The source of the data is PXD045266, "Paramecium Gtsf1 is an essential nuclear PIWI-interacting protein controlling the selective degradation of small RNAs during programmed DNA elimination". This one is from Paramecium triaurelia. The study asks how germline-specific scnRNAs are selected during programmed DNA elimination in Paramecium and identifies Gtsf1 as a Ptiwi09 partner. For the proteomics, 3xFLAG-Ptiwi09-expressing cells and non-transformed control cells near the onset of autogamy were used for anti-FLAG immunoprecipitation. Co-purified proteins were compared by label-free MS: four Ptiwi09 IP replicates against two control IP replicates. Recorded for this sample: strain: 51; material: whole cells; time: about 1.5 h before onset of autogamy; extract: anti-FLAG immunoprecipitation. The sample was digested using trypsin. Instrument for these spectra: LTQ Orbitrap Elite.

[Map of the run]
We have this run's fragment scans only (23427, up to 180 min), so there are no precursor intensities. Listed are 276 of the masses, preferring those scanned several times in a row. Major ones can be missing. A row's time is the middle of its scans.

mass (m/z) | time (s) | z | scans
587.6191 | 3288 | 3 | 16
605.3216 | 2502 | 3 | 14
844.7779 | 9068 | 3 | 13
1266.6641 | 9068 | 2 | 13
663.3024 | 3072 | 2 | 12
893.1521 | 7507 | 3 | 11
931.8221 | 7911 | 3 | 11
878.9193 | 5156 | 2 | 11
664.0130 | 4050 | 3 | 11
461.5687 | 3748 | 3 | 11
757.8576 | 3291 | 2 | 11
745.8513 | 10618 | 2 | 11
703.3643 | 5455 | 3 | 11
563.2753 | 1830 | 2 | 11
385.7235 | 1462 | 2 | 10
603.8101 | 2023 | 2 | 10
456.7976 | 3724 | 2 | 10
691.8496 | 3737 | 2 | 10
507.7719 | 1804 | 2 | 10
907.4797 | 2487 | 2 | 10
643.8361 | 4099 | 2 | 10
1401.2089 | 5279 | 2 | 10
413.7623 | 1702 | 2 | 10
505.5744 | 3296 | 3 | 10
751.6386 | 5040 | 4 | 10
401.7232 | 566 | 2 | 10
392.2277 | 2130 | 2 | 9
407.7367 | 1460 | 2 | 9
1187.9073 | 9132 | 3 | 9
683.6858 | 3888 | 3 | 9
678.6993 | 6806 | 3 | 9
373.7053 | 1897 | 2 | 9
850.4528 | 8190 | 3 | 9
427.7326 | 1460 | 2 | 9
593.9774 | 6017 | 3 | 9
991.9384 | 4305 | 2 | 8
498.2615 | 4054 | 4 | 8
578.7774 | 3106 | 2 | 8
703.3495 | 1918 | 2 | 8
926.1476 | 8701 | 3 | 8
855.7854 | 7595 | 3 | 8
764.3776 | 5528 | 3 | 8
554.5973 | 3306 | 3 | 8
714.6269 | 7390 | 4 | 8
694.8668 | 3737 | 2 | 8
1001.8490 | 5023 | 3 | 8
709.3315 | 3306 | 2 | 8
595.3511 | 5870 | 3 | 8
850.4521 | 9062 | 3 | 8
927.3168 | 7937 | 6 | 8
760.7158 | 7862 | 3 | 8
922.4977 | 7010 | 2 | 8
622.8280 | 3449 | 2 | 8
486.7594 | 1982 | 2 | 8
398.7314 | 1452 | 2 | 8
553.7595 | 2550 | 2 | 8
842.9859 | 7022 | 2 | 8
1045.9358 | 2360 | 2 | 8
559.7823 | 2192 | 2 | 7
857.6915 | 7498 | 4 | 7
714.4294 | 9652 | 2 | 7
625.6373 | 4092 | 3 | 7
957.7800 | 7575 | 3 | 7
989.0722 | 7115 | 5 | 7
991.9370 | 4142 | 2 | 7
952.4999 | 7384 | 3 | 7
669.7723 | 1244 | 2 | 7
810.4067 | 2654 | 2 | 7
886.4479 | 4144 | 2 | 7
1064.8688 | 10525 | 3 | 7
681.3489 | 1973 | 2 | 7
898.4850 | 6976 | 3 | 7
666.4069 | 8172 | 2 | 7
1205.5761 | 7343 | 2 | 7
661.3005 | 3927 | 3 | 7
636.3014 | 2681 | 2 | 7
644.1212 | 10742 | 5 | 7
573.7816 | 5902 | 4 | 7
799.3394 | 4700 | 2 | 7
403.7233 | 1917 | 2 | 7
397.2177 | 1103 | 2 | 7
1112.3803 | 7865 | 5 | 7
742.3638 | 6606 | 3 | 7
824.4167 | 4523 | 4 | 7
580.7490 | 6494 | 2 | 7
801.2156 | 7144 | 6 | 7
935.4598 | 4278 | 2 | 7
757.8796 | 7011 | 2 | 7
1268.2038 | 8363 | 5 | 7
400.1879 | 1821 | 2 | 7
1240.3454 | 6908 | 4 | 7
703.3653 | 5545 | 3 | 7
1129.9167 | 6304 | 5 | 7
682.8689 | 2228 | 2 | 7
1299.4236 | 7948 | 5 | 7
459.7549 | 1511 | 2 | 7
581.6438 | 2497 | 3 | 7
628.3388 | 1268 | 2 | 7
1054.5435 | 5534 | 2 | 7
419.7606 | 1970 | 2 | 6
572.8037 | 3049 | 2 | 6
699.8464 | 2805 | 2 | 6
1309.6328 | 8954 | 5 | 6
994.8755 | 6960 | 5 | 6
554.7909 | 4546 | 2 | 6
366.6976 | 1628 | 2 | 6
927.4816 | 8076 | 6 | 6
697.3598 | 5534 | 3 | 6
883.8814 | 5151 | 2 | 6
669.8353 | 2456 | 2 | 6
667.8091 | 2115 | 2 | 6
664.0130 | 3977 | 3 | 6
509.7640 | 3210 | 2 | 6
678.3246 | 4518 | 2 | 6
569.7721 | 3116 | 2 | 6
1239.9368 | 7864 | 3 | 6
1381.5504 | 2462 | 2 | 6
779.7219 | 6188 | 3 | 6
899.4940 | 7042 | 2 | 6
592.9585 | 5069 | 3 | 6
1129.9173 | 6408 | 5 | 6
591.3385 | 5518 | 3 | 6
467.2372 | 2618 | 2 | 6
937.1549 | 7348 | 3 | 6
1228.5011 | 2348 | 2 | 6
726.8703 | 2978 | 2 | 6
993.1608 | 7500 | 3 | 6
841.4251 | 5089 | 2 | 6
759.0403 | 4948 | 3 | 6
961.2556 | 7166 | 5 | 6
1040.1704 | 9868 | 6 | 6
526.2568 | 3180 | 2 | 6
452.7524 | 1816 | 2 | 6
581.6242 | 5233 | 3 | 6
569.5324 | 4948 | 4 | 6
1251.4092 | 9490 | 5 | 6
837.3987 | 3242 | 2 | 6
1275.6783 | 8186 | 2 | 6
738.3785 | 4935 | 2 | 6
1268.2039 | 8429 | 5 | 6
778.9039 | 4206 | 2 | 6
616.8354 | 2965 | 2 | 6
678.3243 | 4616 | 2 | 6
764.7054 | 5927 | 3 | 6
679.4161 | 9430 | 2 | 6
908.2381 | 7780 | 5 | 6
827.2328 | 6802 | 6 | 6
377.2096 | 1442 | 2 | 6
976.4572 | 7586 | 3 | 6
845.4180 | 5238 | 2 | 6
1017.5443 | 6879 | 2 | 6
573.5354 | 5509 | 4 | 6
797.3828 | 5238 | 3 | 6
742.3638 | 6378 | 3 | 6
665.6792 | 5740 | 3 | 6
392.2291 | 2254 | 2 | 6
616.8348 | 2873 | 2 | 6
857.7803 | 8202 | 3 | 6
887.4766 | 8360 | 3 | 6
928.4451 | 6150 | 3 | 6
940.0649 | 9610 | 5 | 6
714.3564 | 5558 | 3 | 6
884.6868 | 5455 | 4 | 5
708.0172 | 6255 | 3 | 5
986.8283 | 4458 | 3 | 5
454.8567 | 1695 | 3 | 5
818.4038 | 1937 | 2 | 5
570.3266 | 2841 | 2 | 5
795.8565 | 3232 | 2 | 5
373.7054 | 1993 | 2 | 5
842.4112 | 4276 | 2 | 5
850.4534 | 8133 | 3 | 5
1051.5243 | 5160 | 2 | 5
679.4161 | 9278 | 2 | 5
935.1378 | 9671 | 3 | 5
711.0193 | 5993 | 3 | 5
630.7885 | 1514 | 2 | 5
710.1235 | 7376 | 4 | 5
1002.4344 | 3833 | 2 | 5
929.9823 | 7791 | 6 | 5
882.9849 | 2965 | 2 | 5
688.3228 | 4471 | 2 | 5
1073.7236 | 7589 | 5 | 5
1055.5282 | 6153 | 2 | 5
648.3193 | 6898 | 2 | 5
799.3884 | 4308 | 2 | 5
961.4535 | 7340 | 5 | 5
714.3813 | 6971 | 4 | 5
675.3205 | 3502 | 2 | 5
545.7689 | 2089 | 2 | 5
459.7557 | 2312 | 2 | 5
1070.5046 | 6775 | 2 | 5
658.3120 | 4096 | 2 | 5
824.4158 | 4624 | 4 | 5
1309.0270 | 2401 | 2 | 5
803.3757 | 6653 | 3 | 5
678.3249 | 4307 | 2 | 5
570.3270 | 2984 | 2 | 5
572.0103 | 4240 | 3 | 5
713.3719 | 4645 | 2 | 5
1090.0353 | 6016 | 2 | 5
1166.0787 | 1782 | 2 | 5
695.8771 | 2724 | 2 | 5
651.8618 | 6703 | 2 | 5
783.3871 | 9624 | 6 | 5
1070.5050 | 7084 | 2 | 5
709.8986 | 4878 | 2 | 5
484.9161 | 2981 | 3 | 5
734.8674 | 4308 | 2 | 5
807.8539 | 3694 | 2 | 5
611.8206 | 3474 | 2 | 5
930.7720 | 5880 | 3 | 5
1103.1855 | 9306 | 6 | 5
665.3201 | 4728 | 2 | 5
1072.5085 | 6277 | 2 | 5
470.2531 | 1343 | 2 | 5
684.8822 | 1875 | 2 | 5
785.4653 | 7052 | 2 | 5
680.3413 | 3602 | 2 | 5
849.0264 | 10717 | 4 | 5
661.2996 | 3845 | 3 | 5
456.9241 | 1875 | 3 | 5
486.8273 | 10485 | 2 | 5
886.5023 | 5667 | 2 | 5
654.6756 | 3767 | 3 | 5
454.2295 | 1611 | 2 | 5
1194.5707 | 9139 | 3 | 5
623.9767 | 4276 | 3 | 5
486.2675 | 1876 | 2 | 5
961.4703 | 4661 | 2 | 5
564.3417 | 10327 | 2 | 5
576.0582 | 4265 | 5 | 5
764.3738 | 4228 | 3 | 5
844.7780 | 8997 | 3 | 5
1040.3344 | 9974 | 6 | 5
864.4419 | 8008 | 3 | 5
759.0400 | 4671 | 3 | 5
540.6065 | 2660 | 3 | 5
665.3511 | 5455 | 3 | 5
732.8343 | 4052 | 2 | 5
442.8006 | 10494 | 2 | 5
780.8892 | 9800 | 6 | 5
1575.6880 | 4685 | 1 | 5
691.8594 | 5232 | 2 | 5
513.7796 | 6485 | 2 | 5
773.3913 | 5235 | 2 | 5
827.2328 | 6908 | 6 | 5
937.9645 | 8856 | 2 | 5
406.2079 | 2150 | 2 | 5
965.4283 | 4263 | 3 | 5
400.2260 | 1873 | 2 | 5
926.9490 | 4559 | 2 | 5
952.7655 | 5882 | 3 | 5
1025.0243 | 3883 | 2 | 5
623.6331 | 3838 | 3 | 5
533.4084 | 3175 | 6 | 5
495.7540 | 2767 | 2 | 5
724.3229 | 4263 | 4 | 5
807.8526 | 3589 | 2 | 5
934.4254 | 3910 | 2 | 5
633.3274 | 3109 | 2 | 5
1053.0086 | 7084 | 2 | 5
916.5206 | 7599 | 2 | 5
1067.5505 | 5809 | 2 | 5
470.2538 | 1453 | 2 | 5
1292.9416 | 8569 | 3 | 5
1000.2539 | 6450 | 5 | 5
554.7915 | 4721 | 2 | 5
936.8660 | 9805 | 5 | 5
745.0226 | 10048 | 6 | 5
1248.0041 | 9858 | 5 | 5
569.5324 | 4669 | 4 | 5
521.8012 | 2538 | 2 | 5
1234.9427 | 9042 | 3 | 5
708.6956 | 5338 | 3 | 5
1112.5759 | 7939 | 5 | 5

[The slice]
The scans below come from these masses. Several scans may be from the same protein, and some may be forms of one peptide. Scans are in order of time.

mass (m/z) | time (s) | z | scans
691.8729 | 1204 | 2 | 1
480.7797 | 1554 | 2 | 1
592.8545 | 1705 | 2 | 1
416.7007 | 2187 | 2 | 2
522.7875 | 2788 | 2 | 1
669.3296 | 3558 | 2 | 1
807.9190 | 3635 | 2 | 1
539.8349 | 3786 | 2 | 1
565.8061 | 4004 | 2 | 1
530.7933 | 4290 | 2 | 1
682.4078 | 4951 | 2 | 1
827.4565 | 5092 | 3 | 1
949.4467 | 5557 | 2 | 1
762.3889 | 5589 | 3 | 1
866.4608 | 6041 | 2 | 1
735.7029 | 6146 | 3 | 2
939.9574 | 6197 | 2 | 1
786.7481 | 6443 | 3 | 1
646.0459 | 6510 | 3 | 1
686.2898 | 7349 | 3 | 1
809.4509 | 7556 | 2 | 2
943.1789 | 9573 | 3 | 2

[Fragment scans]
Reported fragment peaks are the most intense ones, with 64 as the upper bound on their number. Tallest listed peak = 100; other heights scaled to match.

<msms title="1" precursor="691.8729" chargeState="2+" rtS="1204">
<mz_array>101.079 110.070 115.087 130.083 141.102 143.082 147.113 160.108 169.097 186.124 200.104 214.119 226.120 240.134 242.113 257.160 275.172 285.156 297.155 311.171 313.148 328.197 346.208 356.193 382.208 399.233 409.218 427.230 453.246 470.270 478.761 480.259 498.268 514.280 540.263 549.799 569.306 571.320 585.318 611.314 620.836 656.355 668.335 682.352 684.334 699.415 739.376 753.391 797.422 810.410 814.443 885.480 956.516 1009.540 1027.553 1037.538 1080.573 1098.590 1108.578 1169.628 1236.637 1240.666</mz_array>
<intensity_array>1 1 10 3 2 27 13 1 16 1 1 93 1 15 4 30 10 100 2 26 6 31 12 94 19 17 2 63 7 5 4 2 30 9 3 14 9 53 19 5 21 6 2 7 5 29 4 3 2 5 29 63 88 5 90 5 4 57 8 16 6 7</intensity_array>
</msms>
Interpreted peaks: 147.113 [y1 +K] | 275.172 [y2 +Q] | 346.208 [y3 +A] | 571.320 [y5 +PQ] | 699.415 [y6 +K] | 814.443 [y7 +D] | 885.480 [y8 +A] | 956.516 [y9 +A] | 478.761 [y9^2] | 1027.553 [y10 +A] | 514.280 [y10^2] | 1098.590 [y11 +A] | 549.799 [y11^2] | 1169.628 [y12 +A] | 585.318 [y12^2] | 1240.666 [y13 +A] | 620.836 [y13^2] | 656.355 [y14^2 +A] | 143.082 [b2 +AA] | 214.119 [b3 +A] | 285.156 [b4 +A] | 356.193 [b5 +A] | 427.230 [b6 +A] | 498.268 [b7 +A] | 569.306 [b8 +A] | 684.334 [b9 +D] | 1037.538 [b12 +KPQ] | 1108.578 [b13 +A] | 1236.637 [b14 +Q] | 257.160 [y2-H2O] | 328.197 [y3-H2O] | 797.422 [y7-NH3] | 1009.540 [y10-H2O] | 1080.573 [y11-H2O] | 409.218 [b6-H2O] | 480.259 [b7-H2O] | 115.087 [a2] | 186.124 [a3] | 399.233 [a6] | 470.270 [a7] | 200.104 [internal QA] | 226.120 [internal PQ] | 297.155 [internal PQA]
Top hit: AAAAAAAADKPQAQK (firm)

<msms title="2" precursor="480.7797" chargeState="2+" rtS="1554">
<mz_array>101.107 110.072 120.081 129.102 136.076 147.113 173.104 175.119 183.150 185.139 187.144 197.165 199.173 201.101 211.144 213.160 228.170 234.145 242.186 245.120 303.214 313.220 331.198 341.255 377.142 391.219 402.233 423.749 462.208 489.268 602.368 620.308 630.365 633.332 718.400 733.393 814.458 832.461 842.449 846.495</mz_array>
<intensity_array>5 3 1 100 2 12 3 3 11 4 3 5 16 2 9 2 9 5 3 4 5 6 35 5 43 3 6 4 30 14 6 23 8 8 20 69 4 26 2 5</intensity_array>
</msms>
Interpreted peaks: 147.113 [y1 +K] | 234.145 [y2 +S] | 331.198 [y3 +P] | 402.233 [y4 +A] | 489.268 [y5 +S] | 620.308 [y6 +M] | 733.393 [y7 +I] | 832.461 [y8 +V] | 228.170 [b2 +KV] | 341.255 [b3 +I] | 630.365 [b6 +MSA] | 814.458 [b8 +PS] | 129.102 [y1-H2O] | 211.144 [b2-NH3] | 101.107 [a1] | 602.368 [a6] | 213.160 [internal VI]
Top hit: KVIMSAPSK (firm)

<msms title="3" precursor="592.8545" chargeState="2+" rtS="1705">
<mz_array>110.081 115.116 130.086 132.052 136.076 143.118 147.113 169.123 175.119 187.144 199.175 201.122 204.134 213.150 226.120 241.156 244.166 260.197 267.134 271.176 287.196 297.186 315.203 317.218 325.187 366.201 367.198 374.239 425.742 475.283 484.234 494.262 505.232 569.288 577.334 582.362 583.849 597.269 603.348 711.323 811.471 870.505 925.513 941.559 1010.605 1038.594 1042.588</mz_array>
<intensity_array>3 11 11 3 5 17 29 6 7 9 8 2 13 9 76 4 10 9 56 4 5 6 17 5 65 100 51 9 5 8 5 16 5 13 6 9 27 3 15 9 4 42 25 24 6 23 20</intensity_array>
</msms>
Interpreted peaks: 147.113 [y1 +K] | 260.197 [y2 +L] | 317.218 [y3 +G] | 374.239 [y4 +G] | 475.283 [y5 +T] | 603.348 [y7 +GA] | 870.505 [y10 +PAV] | 1042.588 [y12 +TA] | 244.166 [b2 +K[+14.0157]T] | 315.203 [b3 +A] | 582.362 [b6 +PAV] | 811.471 [b9 +GAT] | 925.513 [b11 +GG] | 1038.594 [b12 +L] | 130.086 [y1-NH3] | 425.742 [b10-H2O^2] | 1010.605 [a12] | 583.849 [precursor-H2O^2] | 325.187 [internal PAVG]
Top hit: K[+14.0157]TAPAVGATGGLK (good)

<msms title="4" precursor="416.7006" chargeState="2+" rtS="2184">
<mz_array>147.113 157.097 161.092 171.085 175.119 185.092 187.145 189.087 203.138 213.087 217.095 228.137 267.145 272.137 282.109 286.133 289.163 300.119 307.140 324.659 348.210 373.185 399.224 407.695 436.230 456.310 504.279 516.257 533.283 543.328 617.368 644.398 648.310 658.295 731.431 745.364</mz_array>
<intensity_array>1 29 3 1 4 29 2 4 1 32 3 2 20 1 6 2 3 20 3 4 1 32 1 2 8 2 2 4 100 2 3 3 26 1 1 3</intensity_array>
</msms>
Interpreted peaks: 175.119 [y1 +R] | 533.283 [y4 +VMQ] | 267.145 [y4^2] | 648.310 [y5 +D] | 324.659 [y5^2] | 745.364 [y6 +P] | 373.185 [y6^2] | 185.092 [b2 +SP] | 300.119 [b3 +D] | 658.295 [b6 +VMQ] | 516.257 [y4-NH3] | 282.109 [b3-H2O] | 157.097 [a2] | 407.695 [precursor-H2O^2] | 213.087 [internal PD]
Top hit: SPDVMQR (tentative)

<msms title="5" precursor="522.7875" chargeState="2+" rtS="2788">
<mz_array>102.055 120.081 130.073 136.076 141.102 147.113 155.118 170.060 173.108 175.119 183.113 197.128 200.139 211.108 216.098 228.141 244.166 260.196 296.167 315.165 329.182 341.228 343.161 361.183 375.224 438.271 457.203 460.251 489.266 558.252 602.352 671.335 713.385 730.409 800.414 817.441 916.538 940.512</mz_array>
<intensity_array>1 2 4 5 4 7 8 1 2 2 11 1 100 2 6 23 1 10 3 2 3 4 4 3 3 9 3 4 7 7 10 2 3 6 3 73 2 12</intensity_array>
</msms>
Interpreted peaks: 147.113 [y1 +K] | 260.196 [y2 +I] | 375.224 [y3 +D] | 489.266 [y4 +N] | 602.352 [y5 +L] | 730.409 [y6 +Q] | 817.441 [y7 +S] | 315.165 [b3 +NIS] | 713.385 [y6-NH3] | 800.414 [y7-NH3] | 211.108 [b2-NH3] | 200.139 [a2] | 216.098 [internal SQ] | 329.182 [internal ISQ] | 343.161 [internal LND]
Top hit: NISQLNDIK (firm)

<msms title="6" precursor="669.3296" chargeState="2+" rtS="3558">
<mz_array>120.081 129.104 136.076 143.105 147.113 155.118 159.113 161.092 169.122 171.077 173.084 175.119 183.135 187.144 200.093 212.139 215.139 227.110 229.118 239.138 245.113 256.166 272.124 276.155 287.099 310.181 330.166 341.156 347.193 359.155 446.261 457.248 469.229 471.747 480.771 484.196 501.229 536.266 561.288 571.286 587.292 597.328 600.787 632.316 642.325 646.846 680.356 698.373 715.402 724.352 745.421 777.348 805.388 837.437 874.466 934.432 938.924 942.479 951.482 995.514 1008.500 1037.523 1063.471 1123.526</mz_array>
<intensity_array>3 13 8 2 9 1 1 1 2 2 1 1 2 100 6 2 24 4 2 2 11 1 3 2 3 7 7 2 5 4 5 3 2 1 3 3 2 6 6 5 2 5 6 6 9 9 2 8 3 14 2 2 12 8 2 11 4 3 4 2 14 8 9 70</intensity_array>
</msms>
Interpreted peaks: 147.113 [y1 +K] | 276.155 [y2 +E] | 347.193 [y3 +A] | 446.261 [y4 +V] | 561.288 [y5 +D] | 724.352 [y6 +Y] | 837.437 [y7 +L] | 951.482 [y8 +N] | 1008.500 [y9 +G] | 1123.526 [y10 +D] | 215.139 [b2 +TI] | 330.166 [b3 +D] | 501.229 [b5 +GN] | 129.104 [y1-H2O] | 187.144 [a2] | 229.118 [internal ID] | 287.099 [internal DGN] | 136.076 [immonium Y]
Top hit: TIDGNLYDVAEK (good)

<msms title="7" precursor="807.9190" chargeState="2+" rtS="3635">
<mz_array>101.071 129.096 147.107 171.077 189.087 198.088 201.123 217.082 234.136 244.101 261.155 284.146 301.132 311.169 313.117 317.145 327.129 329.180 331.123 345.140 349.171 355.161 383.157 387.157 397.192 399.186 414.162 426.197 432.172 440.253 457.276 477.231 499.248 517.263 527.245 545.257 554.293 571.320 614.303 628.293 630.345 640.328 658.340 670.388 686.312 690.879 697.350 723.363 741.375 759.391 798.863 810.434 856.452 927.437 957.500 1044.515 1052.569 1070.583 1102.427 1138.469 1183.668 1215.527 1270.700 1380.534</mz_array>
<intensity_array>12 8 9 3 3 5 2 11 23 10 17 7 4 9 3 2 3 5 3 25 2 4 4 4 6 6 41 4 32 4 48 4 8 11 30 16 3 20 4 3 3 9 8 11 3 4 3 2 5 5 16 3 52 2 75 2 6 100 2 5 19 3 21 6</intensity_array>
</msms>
Interpreted peaks: 261.155 [y2 +NK] | 457.276 [y4 +PV] | 571.320 [y5 +N] | 670.388 [y6 +V] | 856.452 [y8 +GE] | 957.500 [y9 +T] | 1070.583 [y10 +L] | 1183.668 [y11 +I] | 1270.700 [y12 +S] | 217.082 [b2 +TD] | 345.140 [b3 +Q] | 432.172 [b4 +S] | 545.257 [b5 +I] | 658.340 [b6 +L] | 759.391 [b7 +T] | 1044.515 [b10 +GEV] | 440.253 [y4-NH3] | 554.293 [y5-NH3] | 1052.569 [y10-H2O] | 690.879 [y13-H2O^2] | 327.129 [b3-H2O] | 414.162 [b4-H2O] | 527.245 [b5-H2O] | 640.328 [b6-H2O] | 741.375 [b7-H2O] | 927.437 [b9-H2O] | 189.087 [a2] | 317.145 [a3] | 517.263 [a5] | 630.345 [a6] | 201.123 [internal SI] | 311.169 [internal VNP] | 313.117 [internal DQS-H2O] | 329.180 [internal QSI] | 331.123 [internal DQS] | 101.071 [immonium Q]
Top hit: TDQSILTGEVNPVNK (firm)

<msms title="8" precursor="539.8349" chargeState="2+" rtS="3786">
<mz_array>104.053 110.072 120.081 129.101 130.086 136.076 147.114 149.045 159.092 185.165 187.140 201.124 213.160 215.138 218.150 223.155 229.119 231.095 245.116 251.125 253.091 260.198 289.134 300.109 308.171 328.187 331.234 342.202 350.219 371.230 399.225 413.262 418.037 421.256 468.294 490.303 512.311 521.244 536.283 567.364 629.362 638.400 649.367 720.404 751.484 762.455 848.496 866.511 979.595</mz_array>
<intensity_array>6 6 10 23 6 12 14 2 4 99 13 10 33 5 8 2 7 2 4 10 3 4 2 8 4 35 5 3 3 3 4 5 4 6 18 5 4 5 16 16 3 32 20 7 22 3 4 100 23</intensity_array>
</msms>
Interpreted peaks: 147.114 [y1 +K] | 218.150 [y2 +A] | 331.234 [y3 +I] | 468.294 [y4 +H] | 567.364 [y5 +V] | 638.400 [y6 +A] | 751.484 [y7 +L] | 866.511 [y8 +D] | 979.595 [y9 +L] | 490.303 [y9^2] | 213.160 [b2 +VL] | 328.187 [b3 +D] | 512.311 [b5 +LA] | 129.101 [y1-H2O] | 130.086 [y1-NH3] | 201.124 [y2-NH3] | 848.496 [y8-H2O] | 185.165 [a2] | 229.119 [internal LD] | 308.171 [internal AVH] | 342.202 [internal LDL] | 350.219 [internal VHI] | 399.225 [internal DLAV] | 421.256 [internal LAVH] | 110.072 [immonium H]
Top hit: VLDLAVHIAK (firm)

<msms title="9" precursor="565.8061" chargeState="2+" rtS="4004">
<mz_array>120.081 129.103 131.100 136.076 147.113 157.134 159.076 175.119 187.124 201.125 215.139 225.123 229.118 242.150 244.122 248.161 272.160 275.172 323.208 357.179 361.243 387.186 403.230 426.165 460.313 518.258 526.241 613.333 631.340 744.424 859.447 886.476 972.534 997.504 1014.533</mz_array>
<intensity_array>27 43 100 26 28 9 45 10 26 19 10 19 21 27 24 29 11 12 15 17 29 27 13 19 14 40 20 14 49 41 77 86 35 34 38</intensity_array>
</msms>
Interpreted peaks: 147.113 [y1 +K] | 275.172 [y2 +Q] | 403.230 [y3 +Q] | 518.258 [y4 +D] | 631.340 [y5 +L] | 744.424 [y6 +L] | 859.447 [y7 +D] | 972.534 [y8 +L] | 159.076 [b2 +SA] | 272.160 [b3 +L] | 387.186 [b4 +D] | 129.103 [y1-H2O] | 613.333 [y5-H2O] | 357.179 [internal LDQ]
Top hit: SALDLLDQQK (firm)

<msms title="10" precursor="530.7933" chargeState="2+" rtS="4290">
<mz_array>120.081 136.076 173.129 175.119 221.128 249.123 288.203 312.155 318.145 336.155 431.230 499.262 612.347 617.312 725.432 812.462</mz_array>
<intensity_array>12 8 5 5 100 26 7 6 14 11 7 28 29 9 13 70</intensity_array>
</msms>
Interpreted peaks: 499.262 [y5] | 612.347 [y6 +L] | 725.432 [y7 +L] | 812.462 [y8 +S] | 249.123 [b2 +TF] | 336.155 [b3 +S] | 318.145 [b3-H2O] | 431.230 [b4-H2O] | 221.128 [a2] | 120.081 [immonium F]
Top hit: TFSLLGGHTK (good)

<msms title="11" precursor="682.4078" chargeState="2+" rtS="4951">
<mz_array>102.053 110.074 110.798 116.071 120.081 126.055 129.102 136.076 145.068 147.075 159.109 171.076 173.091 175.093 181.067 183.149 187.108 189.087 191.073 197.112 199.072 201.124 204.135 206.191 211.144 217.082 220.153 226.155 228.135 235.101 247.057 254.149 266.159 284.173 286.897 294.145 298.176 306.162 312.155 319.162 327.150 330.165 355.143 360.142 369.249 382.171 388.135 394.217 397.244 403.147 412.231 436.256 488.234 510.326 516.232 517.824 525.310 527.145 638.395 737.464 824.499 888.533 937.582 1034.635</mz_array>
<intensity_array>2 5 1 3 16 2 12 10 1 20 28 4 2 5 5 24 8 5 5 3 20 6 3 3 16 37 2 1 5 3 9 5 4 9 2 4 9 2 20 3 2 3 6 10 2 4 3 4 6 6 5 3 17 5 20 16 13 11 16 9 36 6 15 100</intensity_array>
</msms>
Interpreted peaks: 284.173 [y2 +HK] | 412.231 [y3 +Q] | 525.310 [y4 +L] | 638.395 [y5 +I] | 737.464 [y6 +V] | 824.499 [y7 +S] | 937.582 [y8 +L] | 1034.635 [y9 +P] | 517.824 [y9^2] | 217.082 [b2 +ES] | 330.165 [b3 +I] | 129.102 [y1-H2O] | 266.159 [y2-H2O] | 394.217 [y3-H2O] | 199.072 [b2-H2O] | 312.155 [b3-H2O] | 102.053 [a1] | 189.087 [a2] | 183.149 [internal IP-CO] | 187.108 [internal SV] | 201.124 [internal SI] | 211.144 [internal IP] | 298.176 [internal SIP] | 397.244 [internal PLSV] | 510.326 [internal PLSVI] | 110.074 [immonium H]
Top hit: ESIPLSVILQHK (tentative); alternatively ESIPLSVLLQHK (tentative)

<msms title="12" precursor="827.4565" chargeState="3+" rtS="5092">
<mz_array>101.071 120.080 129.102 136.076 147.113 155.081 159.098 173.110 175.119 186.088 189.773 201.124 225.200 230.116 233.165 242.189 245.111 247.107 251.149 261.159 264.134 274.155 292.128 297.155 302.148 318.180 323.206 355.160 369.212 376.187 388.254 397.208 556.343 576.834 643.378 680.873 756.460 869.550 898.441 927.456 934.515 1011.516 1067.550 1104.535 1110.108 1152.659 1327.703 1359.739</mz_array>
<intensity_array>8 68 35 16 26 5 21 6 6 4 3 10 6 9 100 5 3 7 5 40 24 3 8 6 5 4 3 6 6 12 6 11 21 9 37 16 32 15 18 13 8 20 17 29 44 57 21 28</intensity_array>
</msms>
Interpreted peaks: 147.113 [y1 +K] | 388.254 [y3 +QI] | 556.343 [y5 +PA] | 643.378 [y6 +S] | 756.460 [y7 +I] | 869.550 [y8 +I] | 1152.659 [y11 +PGE] | 576.834 [y11^2] | 1110.108 [y21^2] | 261.159 [b2 +FL] | 376.187 [b3 +D] | 898.441 [b8] | 1011.516 [b9 +I] | 1327.703 [b12 +STK] | 129.102 [y1-H2O] | 233.165 [a2] | 155.081 [internal PG] | 201.124 [internal IS] | 251.149 [internal LH] | 297.155 [internal PAQ] | 369.212 [internal ISPA] | 397.208 [internal PGEI] | 101.071 [immonium Q] | 120.080 [immonium F]
Top hit: FLDGTNLHISTKPGEIISPAQIK with an M+1 precursor (firm)

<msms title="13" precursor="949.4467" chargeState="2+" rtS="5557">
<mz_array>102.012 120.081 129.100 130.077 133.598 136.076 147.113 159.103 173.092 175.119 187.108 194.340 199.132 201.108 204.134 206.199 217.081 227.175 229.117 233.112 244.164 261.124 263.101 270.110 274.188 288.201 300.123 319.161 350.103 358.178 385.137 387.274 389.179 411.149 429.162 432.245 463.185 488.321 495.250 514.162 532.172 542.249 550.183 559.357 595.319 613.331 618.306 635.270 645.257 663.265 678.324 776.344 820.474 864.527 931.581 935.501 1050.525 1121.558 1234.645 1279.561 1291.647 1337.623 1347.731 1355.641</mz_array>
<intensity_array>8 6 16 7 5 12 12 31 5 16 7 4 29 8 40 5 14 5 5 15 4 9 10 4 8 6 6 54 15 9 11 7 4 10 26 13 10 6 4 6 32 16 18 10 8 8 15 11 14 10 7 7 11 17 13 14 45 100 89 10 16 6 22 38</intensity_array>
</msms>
Interpreted peaks: 175.119 [y1 +R] | 274.188 [y2 +V] | 387.274 [y3 +I] | 488.321 [y4 +T] | 559.357 [y5 +A] | 820.474 [y7 +NF] | 935.501 [y8 +D] | 1050.525 [y9 +D] | 1121.558 [y10 +A] | 1234.645 [y11 +L] | 1347.731 [y12 +I] | 550.183 [b5] | 663.265 [b6 +I] | 776.344 [b7 +L] | 270.110 [b3-H2O] | 385.137 [b4-H2O] | 532.172 [b5-H2O] | 645.257 [b6-H2O] | 173.092 [a2] | 635.270 [a6] | 227.175 [internal IL] | 350.103 [internal SDM[+15.9949]] | 463.185 [internal SDM[+15.9949]I] | 120.081 [immonium F]
Top hit: EASDM[+15.9949]ILADDNFATIVR with an M+1 precursor (good)

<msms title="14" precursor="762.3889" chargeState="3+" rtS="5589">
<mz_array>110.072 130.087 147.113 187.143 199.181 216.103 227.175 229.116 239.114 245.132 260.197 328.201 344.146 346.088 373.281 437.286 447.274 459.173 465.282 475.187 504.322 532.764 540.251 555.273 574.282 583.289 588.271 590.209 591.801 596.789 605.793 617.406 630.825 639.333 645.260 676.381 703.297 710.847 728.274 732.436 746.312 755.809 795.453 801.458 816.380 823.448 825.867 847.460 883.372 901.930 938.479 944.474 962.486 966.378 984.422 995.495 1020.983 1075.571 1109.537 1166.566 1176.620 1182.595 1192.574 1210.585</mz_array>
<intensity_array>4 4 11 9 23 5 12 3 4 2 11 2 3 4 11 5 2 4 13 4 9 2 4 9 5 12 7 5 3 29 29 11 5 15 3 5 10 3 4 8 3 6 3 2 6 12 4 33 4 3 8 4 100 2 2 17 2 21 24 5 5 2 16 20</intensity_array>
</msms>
Interpreted peaks: -
Top hit: no peptide assigned

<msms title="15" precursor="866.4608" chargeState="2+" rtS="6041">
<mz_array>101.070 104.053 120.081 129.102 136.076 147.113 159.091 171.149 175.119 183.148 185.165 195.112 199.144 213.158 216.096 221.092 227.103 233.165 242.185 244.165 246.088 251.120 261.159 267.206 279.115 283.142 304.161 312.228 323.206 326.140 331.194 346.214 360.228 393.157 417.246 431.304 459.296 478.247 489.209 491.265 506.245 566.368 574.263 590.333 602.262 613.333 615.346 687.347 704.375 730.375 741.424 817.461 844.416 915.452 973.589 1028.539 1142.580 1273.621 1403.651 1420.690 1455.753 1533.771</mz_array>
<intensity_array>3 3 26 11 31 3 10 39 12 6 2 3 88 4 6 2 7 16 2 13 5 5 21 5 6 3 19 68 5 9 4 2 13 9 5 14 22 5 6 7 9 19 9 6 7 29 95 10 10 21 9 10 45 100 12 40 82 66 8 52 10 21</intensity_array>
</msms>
Interpreted peaks: 175.119 [y1 +R] | 304.161 [y2 +E] | 417.246 [y3 +I] | 615.346 [y5 +PT] | 730.375 [y6 +D] | 844.416 [y7 +N] | 915.452 [y8 +A] | 1028.539 [y9 +L] | 1142.580 [y10 +N] | 1273.621 [y11 +M] | 1420.690 [y12 +F] | 1533.771 [y13 +L] | 199.144 [b2 +VV] | 312.228 [b3 +L] | 459.296 [b4 +F] | 590.333 [b5 +M] | 704.375 [b6 +N] | 817.461 [b7 +L] | 1403.651 [y12-NH3] | 687.347 [b6-NH3] | 171.149 [a2] | 431.304 [a4] | 185.165 [internal VL-CO] | 213.158 [internal VL] | 233.165 [internal LF-CO] | 251.120 [internal FM-CO] | 261.159 [internal LF] | 279.115 [internal FM] | 360.228 [internal VLF] | 393.157 [internal FMN] | 491.265 [internal VLFM] | 506.245 [internal LFMN] | 104.053 [immonium M] | 120.081 [immonium F]
Top hit: VVLFMNLANDPTIER (firm)

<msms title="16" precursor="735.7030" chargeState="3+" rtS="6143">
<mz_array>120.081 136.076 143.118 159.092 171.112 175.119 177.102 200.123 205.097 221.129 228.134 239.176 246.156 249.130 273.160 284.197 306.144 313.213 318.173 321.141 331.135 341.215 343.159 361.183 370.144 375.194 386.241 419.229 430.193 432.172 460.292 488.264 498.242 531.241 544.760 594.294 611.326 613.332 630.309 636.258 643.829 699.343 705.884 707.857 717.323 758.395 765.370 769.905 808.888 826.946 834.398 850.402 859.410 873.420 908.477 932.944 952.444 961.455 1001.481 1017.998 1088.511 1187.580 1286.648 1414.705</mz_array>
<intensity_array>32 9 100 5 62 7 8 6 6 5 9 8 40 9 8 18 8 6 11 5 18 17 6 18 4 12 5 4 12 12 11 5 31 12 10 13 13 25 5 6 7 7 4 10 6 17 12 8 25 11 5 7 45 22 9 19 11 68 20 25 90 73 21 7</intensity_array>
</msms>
Interpreted peaks: 175.119 [y1 +R] | 246.156 [y2 +A] | 361.183 [y3 +D] | 498.242 [y4 +H] | 611.326 [y5 +L] | 758.395 [y6 +F] | 873.420 [y7 +D] | 1001.481 [y8 +Q] | 1088.511 [y9 +S] | 544.760 [y9^2] | 1187.580 [y10 +V] | 594.294 [y10^2] | 1286.648 [y11 +V] | 643.829 [y11^2] | 1414.705 [y12 +Q] | 707.857 [y12^2] | 765.370 [y13^2 +D] | 808.888 [y14^2 +S] | 859.410 [y15^2 +T] | 932.944 [y16^2 +F] | 961.455 [y17^2 +G] | 1017.998 [y18^2 +L] | 171.112 [b2 +GI] | 284.197 [b3 +L] | 341.215 [b4 +G] | 699.343 [y12-NH3^2] | 850.402 [y15-H2O^2] | 952.444 [y17-H2O^2] | 143.118 [a2] | 177.102 [internal GF-CO] | 205.097 [internal GF] | 228.134 [internal QV] | 306.144 [internal GFT] | 343.159 [internal DQV] | 419.229 [internal LGFT] | 430.193 [internal SDQV] | 432.172 [internal TSDQ] | 120.081 [immonium F]
Top hit: GILGFTSDQVVSQDFLHDAR (firm)

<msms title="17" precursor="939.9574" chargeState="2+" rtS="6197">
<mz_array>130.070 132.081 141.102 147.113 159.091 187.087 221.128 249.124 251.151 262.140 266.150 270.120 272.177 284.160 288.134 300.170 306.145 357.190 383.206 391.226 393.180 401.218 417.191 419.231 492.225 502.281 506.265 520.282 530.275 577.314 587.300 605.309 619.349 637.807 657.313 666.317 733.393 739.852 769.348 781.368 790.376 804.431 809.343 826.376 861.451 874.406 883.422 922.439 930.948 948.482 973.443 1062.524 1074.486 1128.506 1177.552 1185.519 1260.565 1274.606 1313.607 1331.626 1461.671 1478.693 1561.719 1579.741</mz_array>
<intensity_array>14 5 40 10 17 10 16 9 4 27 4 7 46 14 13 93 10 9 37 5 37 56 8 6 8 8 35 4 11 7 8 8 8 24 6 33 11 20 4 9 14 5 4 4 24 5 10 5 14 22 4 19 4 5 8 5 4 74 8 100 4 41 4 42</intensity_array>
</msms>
Interpreted peaks: 147.113 [y1 +K] | 262.140 [y2 +D] | 393.180 [y3 +M] | 506.265 [y4 +L] | 619.349 [y5 +I] | 733.393 [y6 +N] | 804.431 [y7 +A] | 861.451 [y8 +G] | 948.482 [y9 +S] | 1062.524 [y10 +N] | 1177.552 [y11 +D] | 1274.606 [y12 +P] | 637.807 [y12^2] | 1331.626 [y13 +G] | 666.317 [y13^2] | 1478.693 [y14 +F] | 739.852 [y14^2] | 1579.741 [y15 +T] | 790.376 [y15^2] | 883.422 [y16^2 +W] | 300.170 [b2 +IW] | 401.218 [b3 +T] | 605.309 [b5 +FG] | 1260.565 [b12] | 1313.607 [y13-H2O] | 657.313 [y13-H2O^2] | 1461.671 [y14-NH3] | 1561.719 [y15-H2O] | 781.368 [y15-H2O^2] | 874.406 [y16-H2O^2] | 383.206 [b3-H2O] | 530.275 [b4-H2O] | 587.300 [b5-H2O] | 1128.506 [b11-H2O] | 272.177 [a2] | 577.314 [a5] | 930.948 [precursor-H2O^2] | 221.128 [internal TF-CO] | 249.124 [internal TF] | 288.134 [internal WT] | 306.145 [internal TFG] | 492.225 [internal WTFG] | 159.091 [immonium W]
Top hit: IWTFGPDNSGANILMDK (firm)

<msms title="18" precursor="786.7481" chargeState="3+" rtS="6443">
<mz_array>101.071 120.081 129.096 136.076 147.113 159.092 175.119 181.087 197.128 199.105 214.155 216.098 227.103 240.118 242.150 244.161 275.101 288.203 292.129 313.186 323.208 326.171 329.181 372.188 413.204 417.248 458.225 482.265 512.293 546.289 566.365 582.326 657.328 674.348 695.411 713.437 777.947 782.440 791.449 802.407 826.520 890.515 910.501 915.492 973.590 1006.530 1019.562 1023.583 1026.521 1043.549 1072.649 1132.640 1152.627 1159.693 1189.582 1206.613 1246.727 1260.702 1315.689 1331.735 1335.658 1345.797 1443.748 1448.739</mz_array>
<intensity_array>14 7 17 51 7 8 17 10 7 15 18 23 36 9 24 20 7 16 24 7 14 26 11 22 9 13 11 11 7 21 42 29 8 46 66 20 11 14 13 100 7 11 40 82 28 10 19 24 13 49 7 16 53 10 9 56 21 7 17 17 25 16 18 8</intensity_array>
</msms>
Interpreted peaks: 175.119 [y1 +R] | 288.203 [y2 +L] | 417.248 [y3 +E] | 546.289 [y4 +E] | 674.348 [y5 +Q] | 802.407 [y6 +Q] | 915.492 [y7 +I] | 1043.549 [y8 +Q] | 1206.613 [y9 +Y] | 1335.658 [y10 +E] | 1448.739 [y11 +L] | 372.188 [b3 +KQD] | 582.326 [b5 +PI] | 695.411 [b6 +I] | 782.440 [b7 +S] | 910.501 [b8 +Q] | 1023.583 [b9 +L] | 512.293 [b9^2] | 1152.627 [b10 +E] | 1315.689 [b11 +Y] | 1443.748 [b12 +Q] | 1026.521 [y8-NH3] | 1189.582 [y9-NH3] | 120.081 [b2-H2O^2] | 214.155 [internal QL-CO] | 216.098 [internal SQ] | 242.150 [internal QL] | 292.129 [internal YQ] | 326.171 [internal DPI] | 329.181 [internal ISQ] | 458.225 [internal SQLE] | 101.071 [immonium Q] | 136.076 [immonium Y]
Top hit: KQDPIISQLEYQIQQEELR (firm)

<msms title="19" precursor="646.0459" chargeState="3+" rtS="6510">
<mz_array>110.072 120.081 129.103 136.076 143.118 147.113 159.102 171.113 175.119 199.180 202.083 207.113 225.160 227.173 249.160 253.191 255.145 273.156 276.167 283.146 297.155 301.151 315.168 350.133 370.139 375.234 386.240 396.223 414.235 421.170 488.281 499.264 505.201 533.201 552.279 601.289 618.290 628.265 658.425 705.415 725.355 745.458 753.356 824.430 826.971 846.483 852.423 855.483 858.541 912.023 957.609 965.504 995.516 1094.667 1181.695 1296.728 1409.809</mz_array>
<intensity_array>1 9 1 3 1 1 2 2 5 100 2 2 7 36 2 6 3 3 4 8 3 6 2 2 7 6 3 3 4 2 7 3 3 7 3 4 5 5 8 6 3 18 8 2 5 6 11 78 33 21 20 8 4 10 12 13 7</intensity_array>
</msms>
Interpreted peaks: 175.119 [y1 +R] | 276.167 [y2 +T] | 375.234 [y3 +V] | 658.425 [y6 +GLI] | 745.458 [y7 +S] | 858.541 [y8 +L] | 957.609 [y9 +V] | 1094.667 [y10 +H] | 1181.695 [y11 +S] | 1296.728 [y12 +D] | 1409.809 [y13 +L] | 705.415 [y13^2] | 826.971 [y16^2 +GSV] | 855.483 [y17^2 +G] | 912.023 [y18^2 +L] | 227.173 [b2 +IL] | 846.483 [y17-H2O^2] | 199.180 [a2] | 143.118 [internal LG-CO] | 171.113 [internal LG] | 202.083 [internal GGS] | 301.151 [internal GGSV] | 315.168 [internal LGGS] | 110.072 [immonium H]
Top hit: ILGGSVLDSHVLSGLIVTR (firm)

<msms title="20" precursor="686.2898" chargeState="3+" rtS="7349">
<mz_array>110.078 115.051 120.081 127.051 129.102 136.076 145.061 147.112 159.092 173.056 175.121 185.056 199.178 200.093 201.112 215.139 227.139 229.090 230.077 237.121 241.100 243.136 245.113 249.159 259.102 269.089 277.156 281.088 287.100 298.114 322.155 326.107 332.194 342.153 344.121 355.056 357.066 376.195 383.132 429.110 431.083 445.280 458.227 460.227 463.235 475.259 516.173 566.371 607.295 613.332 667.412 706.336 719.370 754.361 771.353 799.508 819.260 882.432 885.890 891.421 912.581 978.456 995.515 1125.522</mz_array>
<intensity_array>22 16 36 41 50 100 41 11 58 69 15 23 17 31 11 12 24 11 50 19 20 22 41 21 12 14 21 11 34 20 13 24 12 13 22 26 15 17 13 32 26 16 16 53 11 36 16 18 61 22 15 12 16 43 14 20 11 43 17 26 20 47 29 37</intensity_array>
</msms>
Interpreted peaks: 175.121 [y1 +R] | 460.227 [y6] | 607.295 [y7 +F] | 754.361 [y8 +F] | 891.421 [y9 +H] | 978.456 [y10 +S] | 1125.522 [y11 +F] | 771.353 [y15^2] | 885.890 [y18^2 +GGD] | 173.056 [b2 +N[+0.9840]G] | 230.077 [b3 +G] | 287.100 [b4 +G] | 344.121 [b5 +G] | 516.173 [b7 +GD] | 819.260 [b10 +MGD] | 269.089 [b4-H2O] | 326.107 [b5-H2O] | 383.132 [b6-H2O] | 145.061 [a2] | 259.102 [a4] | 120.081 [immonium F]
Top hit: N[+0.9840]GGGGGDMGDIFSHFFGGGGGR (firm)

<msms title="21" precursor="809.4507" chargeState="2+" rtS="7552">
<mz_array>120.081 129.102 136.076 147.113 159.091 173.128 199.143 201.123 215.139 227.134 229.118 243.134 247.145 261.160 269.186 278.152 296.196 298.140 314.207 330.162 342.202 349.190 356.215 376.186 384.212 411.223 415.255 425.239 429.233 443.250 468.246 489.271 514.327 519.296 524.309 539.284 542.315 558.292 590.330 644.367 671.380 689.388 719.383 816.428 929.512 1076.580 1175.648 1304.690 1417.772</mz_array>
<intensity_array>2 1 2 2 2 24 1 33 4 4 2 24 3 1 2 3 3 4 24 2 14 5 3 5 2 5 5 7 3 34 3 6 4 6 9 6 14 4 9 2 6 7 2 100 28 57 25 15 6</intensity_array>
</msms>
Interpreted peaks: 147.113 [y1 +K] | 278.152 [y2 +M] | 349.190 [y3 +A] | 519.296 [y5 +GL] | 590.330 [y6 +A] | 816.428 [y8 +PE] | 929.512 [y9 +I] | 1076.580 [y10 +F] | 1175.648 [y11 +V] | 1304.690 [y12 +E] | 1417.772 [y13 +L] | 201.123 [b2 +SI] | 314.207 [b3 +L] | 443.250 [b4 +E] | 542.315 [b5 +V] | 689.388 [b6 +F] | 129.102 [y1-H2O] | 296.196 [b3-H2O] | 425.239 [b4-H2O] | 524.309 [b5-H2O] | 671.380 [b6-H2O] | 173.128 [a2] | 415.255 [a4] | 514.327 [a5] | 215.139 [internal LE-CO] | 229.118 [internal EV] | 243.134 [internal LE] | 247.145 [internal VF] | 261.160 [internal FI] | 298.140 [internal PEA] | 342.202 [internal LEV] | 356.215 [internal ILE] | 376.186 [internal EVF] | 411.223 [internal IPEA] | 468.246 [internal PEAGL] | 489.271 [internal LEVF] | 539.284 [internal PEAGLA] | 120.081 [immonium F]
Top hit: SILEVFIPEAGLAMK (firm)

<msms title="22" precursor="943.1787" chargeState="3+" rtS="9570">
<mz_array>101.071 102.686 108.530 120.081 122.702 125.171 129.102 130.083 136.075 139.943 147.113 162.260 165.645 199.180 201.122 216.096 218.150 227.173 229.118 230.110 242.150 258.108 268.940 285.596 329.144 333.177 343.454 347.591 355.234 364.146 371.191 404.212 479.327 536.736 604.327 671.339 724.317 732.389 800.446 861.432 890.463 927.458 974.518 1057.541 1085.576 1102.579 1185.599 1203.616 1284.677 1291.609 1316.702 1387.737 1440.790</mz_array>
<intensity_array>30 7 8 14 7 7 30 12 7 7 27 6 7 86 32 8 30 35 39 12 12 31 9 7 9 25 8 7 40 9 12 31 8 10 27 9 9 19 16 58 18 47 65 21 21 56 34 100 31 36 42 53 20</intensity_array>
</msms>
Interpreted peaks: 147.113 [y1 +K] | 218.150 [y2 +A] | 604.327 [y6] | 732.389 [y7 +Q] | 861.432 [y8 +E] | 974.518 [y9 +I] | 1102.579 [y10 +Q] | 1203.616 [y11 +T] | 1316.702 [y12 +L] | 1387.737 [y13 +A] | 800.446 [b7] | 1057.541 [b9 +EQ] | 1185.599 [b10 +Q] | 1284.677 [b11 +V] | 1440.790 [b13 +GV] | 129.102 [y1-H2O] | 201.122 [y2-NH3] | 216.096 [internal TN] | 242.150 [internal QI] | 258.108 [internal EQ] | 371.191 [internal LEQ] | 101.071 [immonium Q]
Top hit: KTELTNLEQQVGVALTQIEQSVAEAK (good)

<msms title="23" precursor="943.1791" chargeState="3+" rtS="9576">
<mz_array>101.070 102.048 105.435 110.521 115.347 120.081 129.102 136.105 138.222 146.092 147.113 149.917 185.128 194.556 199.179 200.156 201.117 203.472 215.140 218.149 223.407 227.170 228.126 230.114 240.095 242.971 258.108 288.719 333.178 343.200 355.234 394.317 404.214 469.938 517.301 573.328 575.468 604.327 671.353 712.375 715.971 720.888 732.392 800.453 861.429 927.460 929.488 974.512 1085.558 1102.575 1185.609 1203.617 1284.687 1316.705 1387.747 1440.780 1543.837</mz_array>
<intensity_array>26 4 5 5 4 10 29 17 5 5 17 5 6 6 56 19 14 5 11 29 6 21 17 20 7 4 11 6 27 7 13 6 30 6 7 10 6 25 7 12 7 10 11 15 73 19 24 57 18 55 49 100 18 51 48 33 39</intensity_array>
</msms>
Same precursor as scan 22 and at about the same time. Shared peaks include scan 22's y6, y7, y8, y9, y10, y11, y12 and y13.
Interpreted peaks: 147.113 [y1 +K] | 218.149 [y2 +A] | 517.301 [y5 +VAE] | 604.327 [y6 +S] | 732.392 [y7 +Q] | 861.429 [y8 +E] | 974.512 [y9 +I] | 1102.575 [y10 +Q] | 1203.617 [y11 +T] | 1316.705 [y12 +L] | 1387.747 [y13 +A] | 1543.837 [y15 +GV] | 573.328 [b5] | 800.453 [b7 +NL] | 929.488 [b8 +E] | 1185.609 [b10 +QQ] | 1284.687 [b11 +V] | 671.353 [b12^2 +G] | 1440.780 [b13 +V] | 720.888 [b13^2] | 129.102 [y1-H2O] | 1085.558 [y10-NH3] | 228.126 [b4-NH3^2] | 712.375 [b13-NH3^2] | 185.128 [internal AL] | 215.140 [internal LT] | 230.114 [internal TQ] | 258.108 [internal EQ] | 343.200 [internal LTQ] | 101.070 [immonium Q]
Top hit: KTELTNLEQQVGVALTQIEQSVAEAK (good)

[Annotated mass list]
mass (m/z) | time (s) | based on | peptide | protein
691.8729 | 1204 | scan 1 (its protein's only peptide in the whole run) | AAAAAAAADKPQAQK | 40S ribosomal protein S25 (A0A8S1XYM9) (rests on one peptide)
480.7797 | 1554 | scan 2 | KVIMSAPSK | glyceraldehyde-3-phosphate dehydrogenase (phosphorylating) (A0A8S1UHW9)
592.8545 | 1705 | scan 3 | K[+14.0157]TAPAVGATGGLK | Core Histone H2A/H2B/H3 domain-containing protein (A0A8S1YCA4)
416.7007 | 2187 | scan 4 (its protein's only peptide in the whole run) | SPDVMQR (only a guess) | non-specific serine/threonine protein kinase (A0A8S1UB27), if the peptide is right (rests on one peptide)
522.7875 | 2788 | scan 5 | NISQLNDIK | ATP synthase subunit alpha (A0A8S1VE28)
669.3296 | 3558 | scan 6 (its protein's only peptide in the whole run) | TIDGNLYDVAEK | Large ribosomal subunit protein uL18 C-terminal eukaryotes domain-containing protein (A0A8S1T115) (rests on one peptide)
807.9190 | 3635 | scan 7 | TDQSILTGEVNPVNK | P-type Ca(2+) transporter (A0A8S1VI47)
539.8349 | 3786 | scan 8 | VLDLAVHIAK | glyceraldehyde-3-phosphate dehydrogenase (phosphorylating) (A0A8S1UHW9)
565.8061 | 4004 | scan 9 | SALDLLDQQK | T-complex protein 1 subunit alpha (A0A8S1SUM8)
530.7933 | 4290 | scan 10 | TFSLLGGHTK | RING-type domain-containing protein (A0A8S1UQU0)
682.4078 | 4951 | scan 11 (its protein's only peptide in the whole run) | ESIPLSVILQHK (I or L uncertain) | 40S ribosomal protein S4 (A0A8S1WD73) (rests on one peptide)
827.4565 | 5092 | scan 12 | FLDGTNLHISTKPGEIISPAQIK with an M+1 precursor | Uncharacterized protein (A0A8S1V7U8)
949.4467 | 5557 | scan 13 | EASDM[+15.9949]ILADDNFATIVR with an M+1 precursor | P-type Ca(2+) transporter (A0A8S1VI47)
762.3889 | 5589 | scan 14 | unknown | -
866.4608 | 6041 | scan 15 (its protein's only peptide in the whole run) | VVLFMNLANDPTIER | Vacuolar proton pump subunit B (A0A8S1U9V5) (rests on one peptide)
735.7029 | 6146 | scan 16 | GILGFTSDQVVSQDFLHDAR | glyceraldehyde-3-phosphate dehydrogenase (phosphorylating) (A0A8S1UHW9)
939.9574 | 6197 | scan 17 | IWTFGPDNSGANILMDK | Tr-type G domain-containing protein (A0A8S1WJH1)
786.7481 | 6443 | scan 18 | KQDPIISQLEYQIQQEELR | RING-type domain-containing protein (A0A8S1UQU0)
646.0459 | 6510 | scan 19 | ILGGSVLDSHVLSGLIVTR | T-complex protein 1 subunit alpha (A0A8S1SUM8)
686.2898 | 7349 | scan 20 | N[+0.9840]GGGGGDMGDIFSHFFGGGGGR | Uncharacterized protein (A0A8S1V7U8)
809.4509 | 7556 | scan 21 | SILEVFIPEAGLAMK | ATP synthase subunit alpha (A0A8S1VE28)
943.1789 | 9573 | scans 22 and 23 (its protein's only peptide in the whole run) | KTELTNLEQQVGVALTQIEQSVAEAK | 40S ribosomal protein S7 (A0A8S1MNR1) (rests on one peptide)

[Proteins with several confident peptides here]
- Scans 2, 8 and 16: 3 peptides of glyceraldehyde-3-phosphate dehydrogenase (phosphorylating) (POCTA_138.1.T0430103, A0A8S1UHW9, Paramecium octaurelia). These scans cover residues 118-126, 277-296 and 329-338 of its 342 residues.
- Scans 5 and 21: 2 peptides of ATP synthase subunit alpha (POCTA_138.1.T0290134, A0A8S1VE28, Paramecium octaurelia). These scans cover residues 40-48 and 521-535 of its 536 residues.
- Scans 7 and 13: 2 peptides of P-type Ca(2+) transporter (POCTA_138.1.T0680034, A0A8S1VI47, Paramecium octaurelia). These scans cover residues 181-195 and 748-764 of its 1037 residues.
- Scans 9 and 19: 2 peptides of T-complex protein 1 subunit alpha (POCTA_138.1.T0140198, A0A8S1SUM8, Paramecium octaurelia). These scans cover residues 135-144 and 205-223 of its 539 residues.
- Scans 10 and 18: 2 peptides of RING-type domain-containing protein (POCTA_138.1.T0450251, A0A8S1UQU0, Paramecium octaurelia). These scans cover residues 156-165 and 286-304 of its 527 residues.
- Scans 12 and 20: 2 peptides of Uncharacterized protein (POCTA_138.1.T0570088, A0A8S1V7U8, Paramecium octaurelia). These scans cover residues 101-122 and 303-325 of its 425 residues.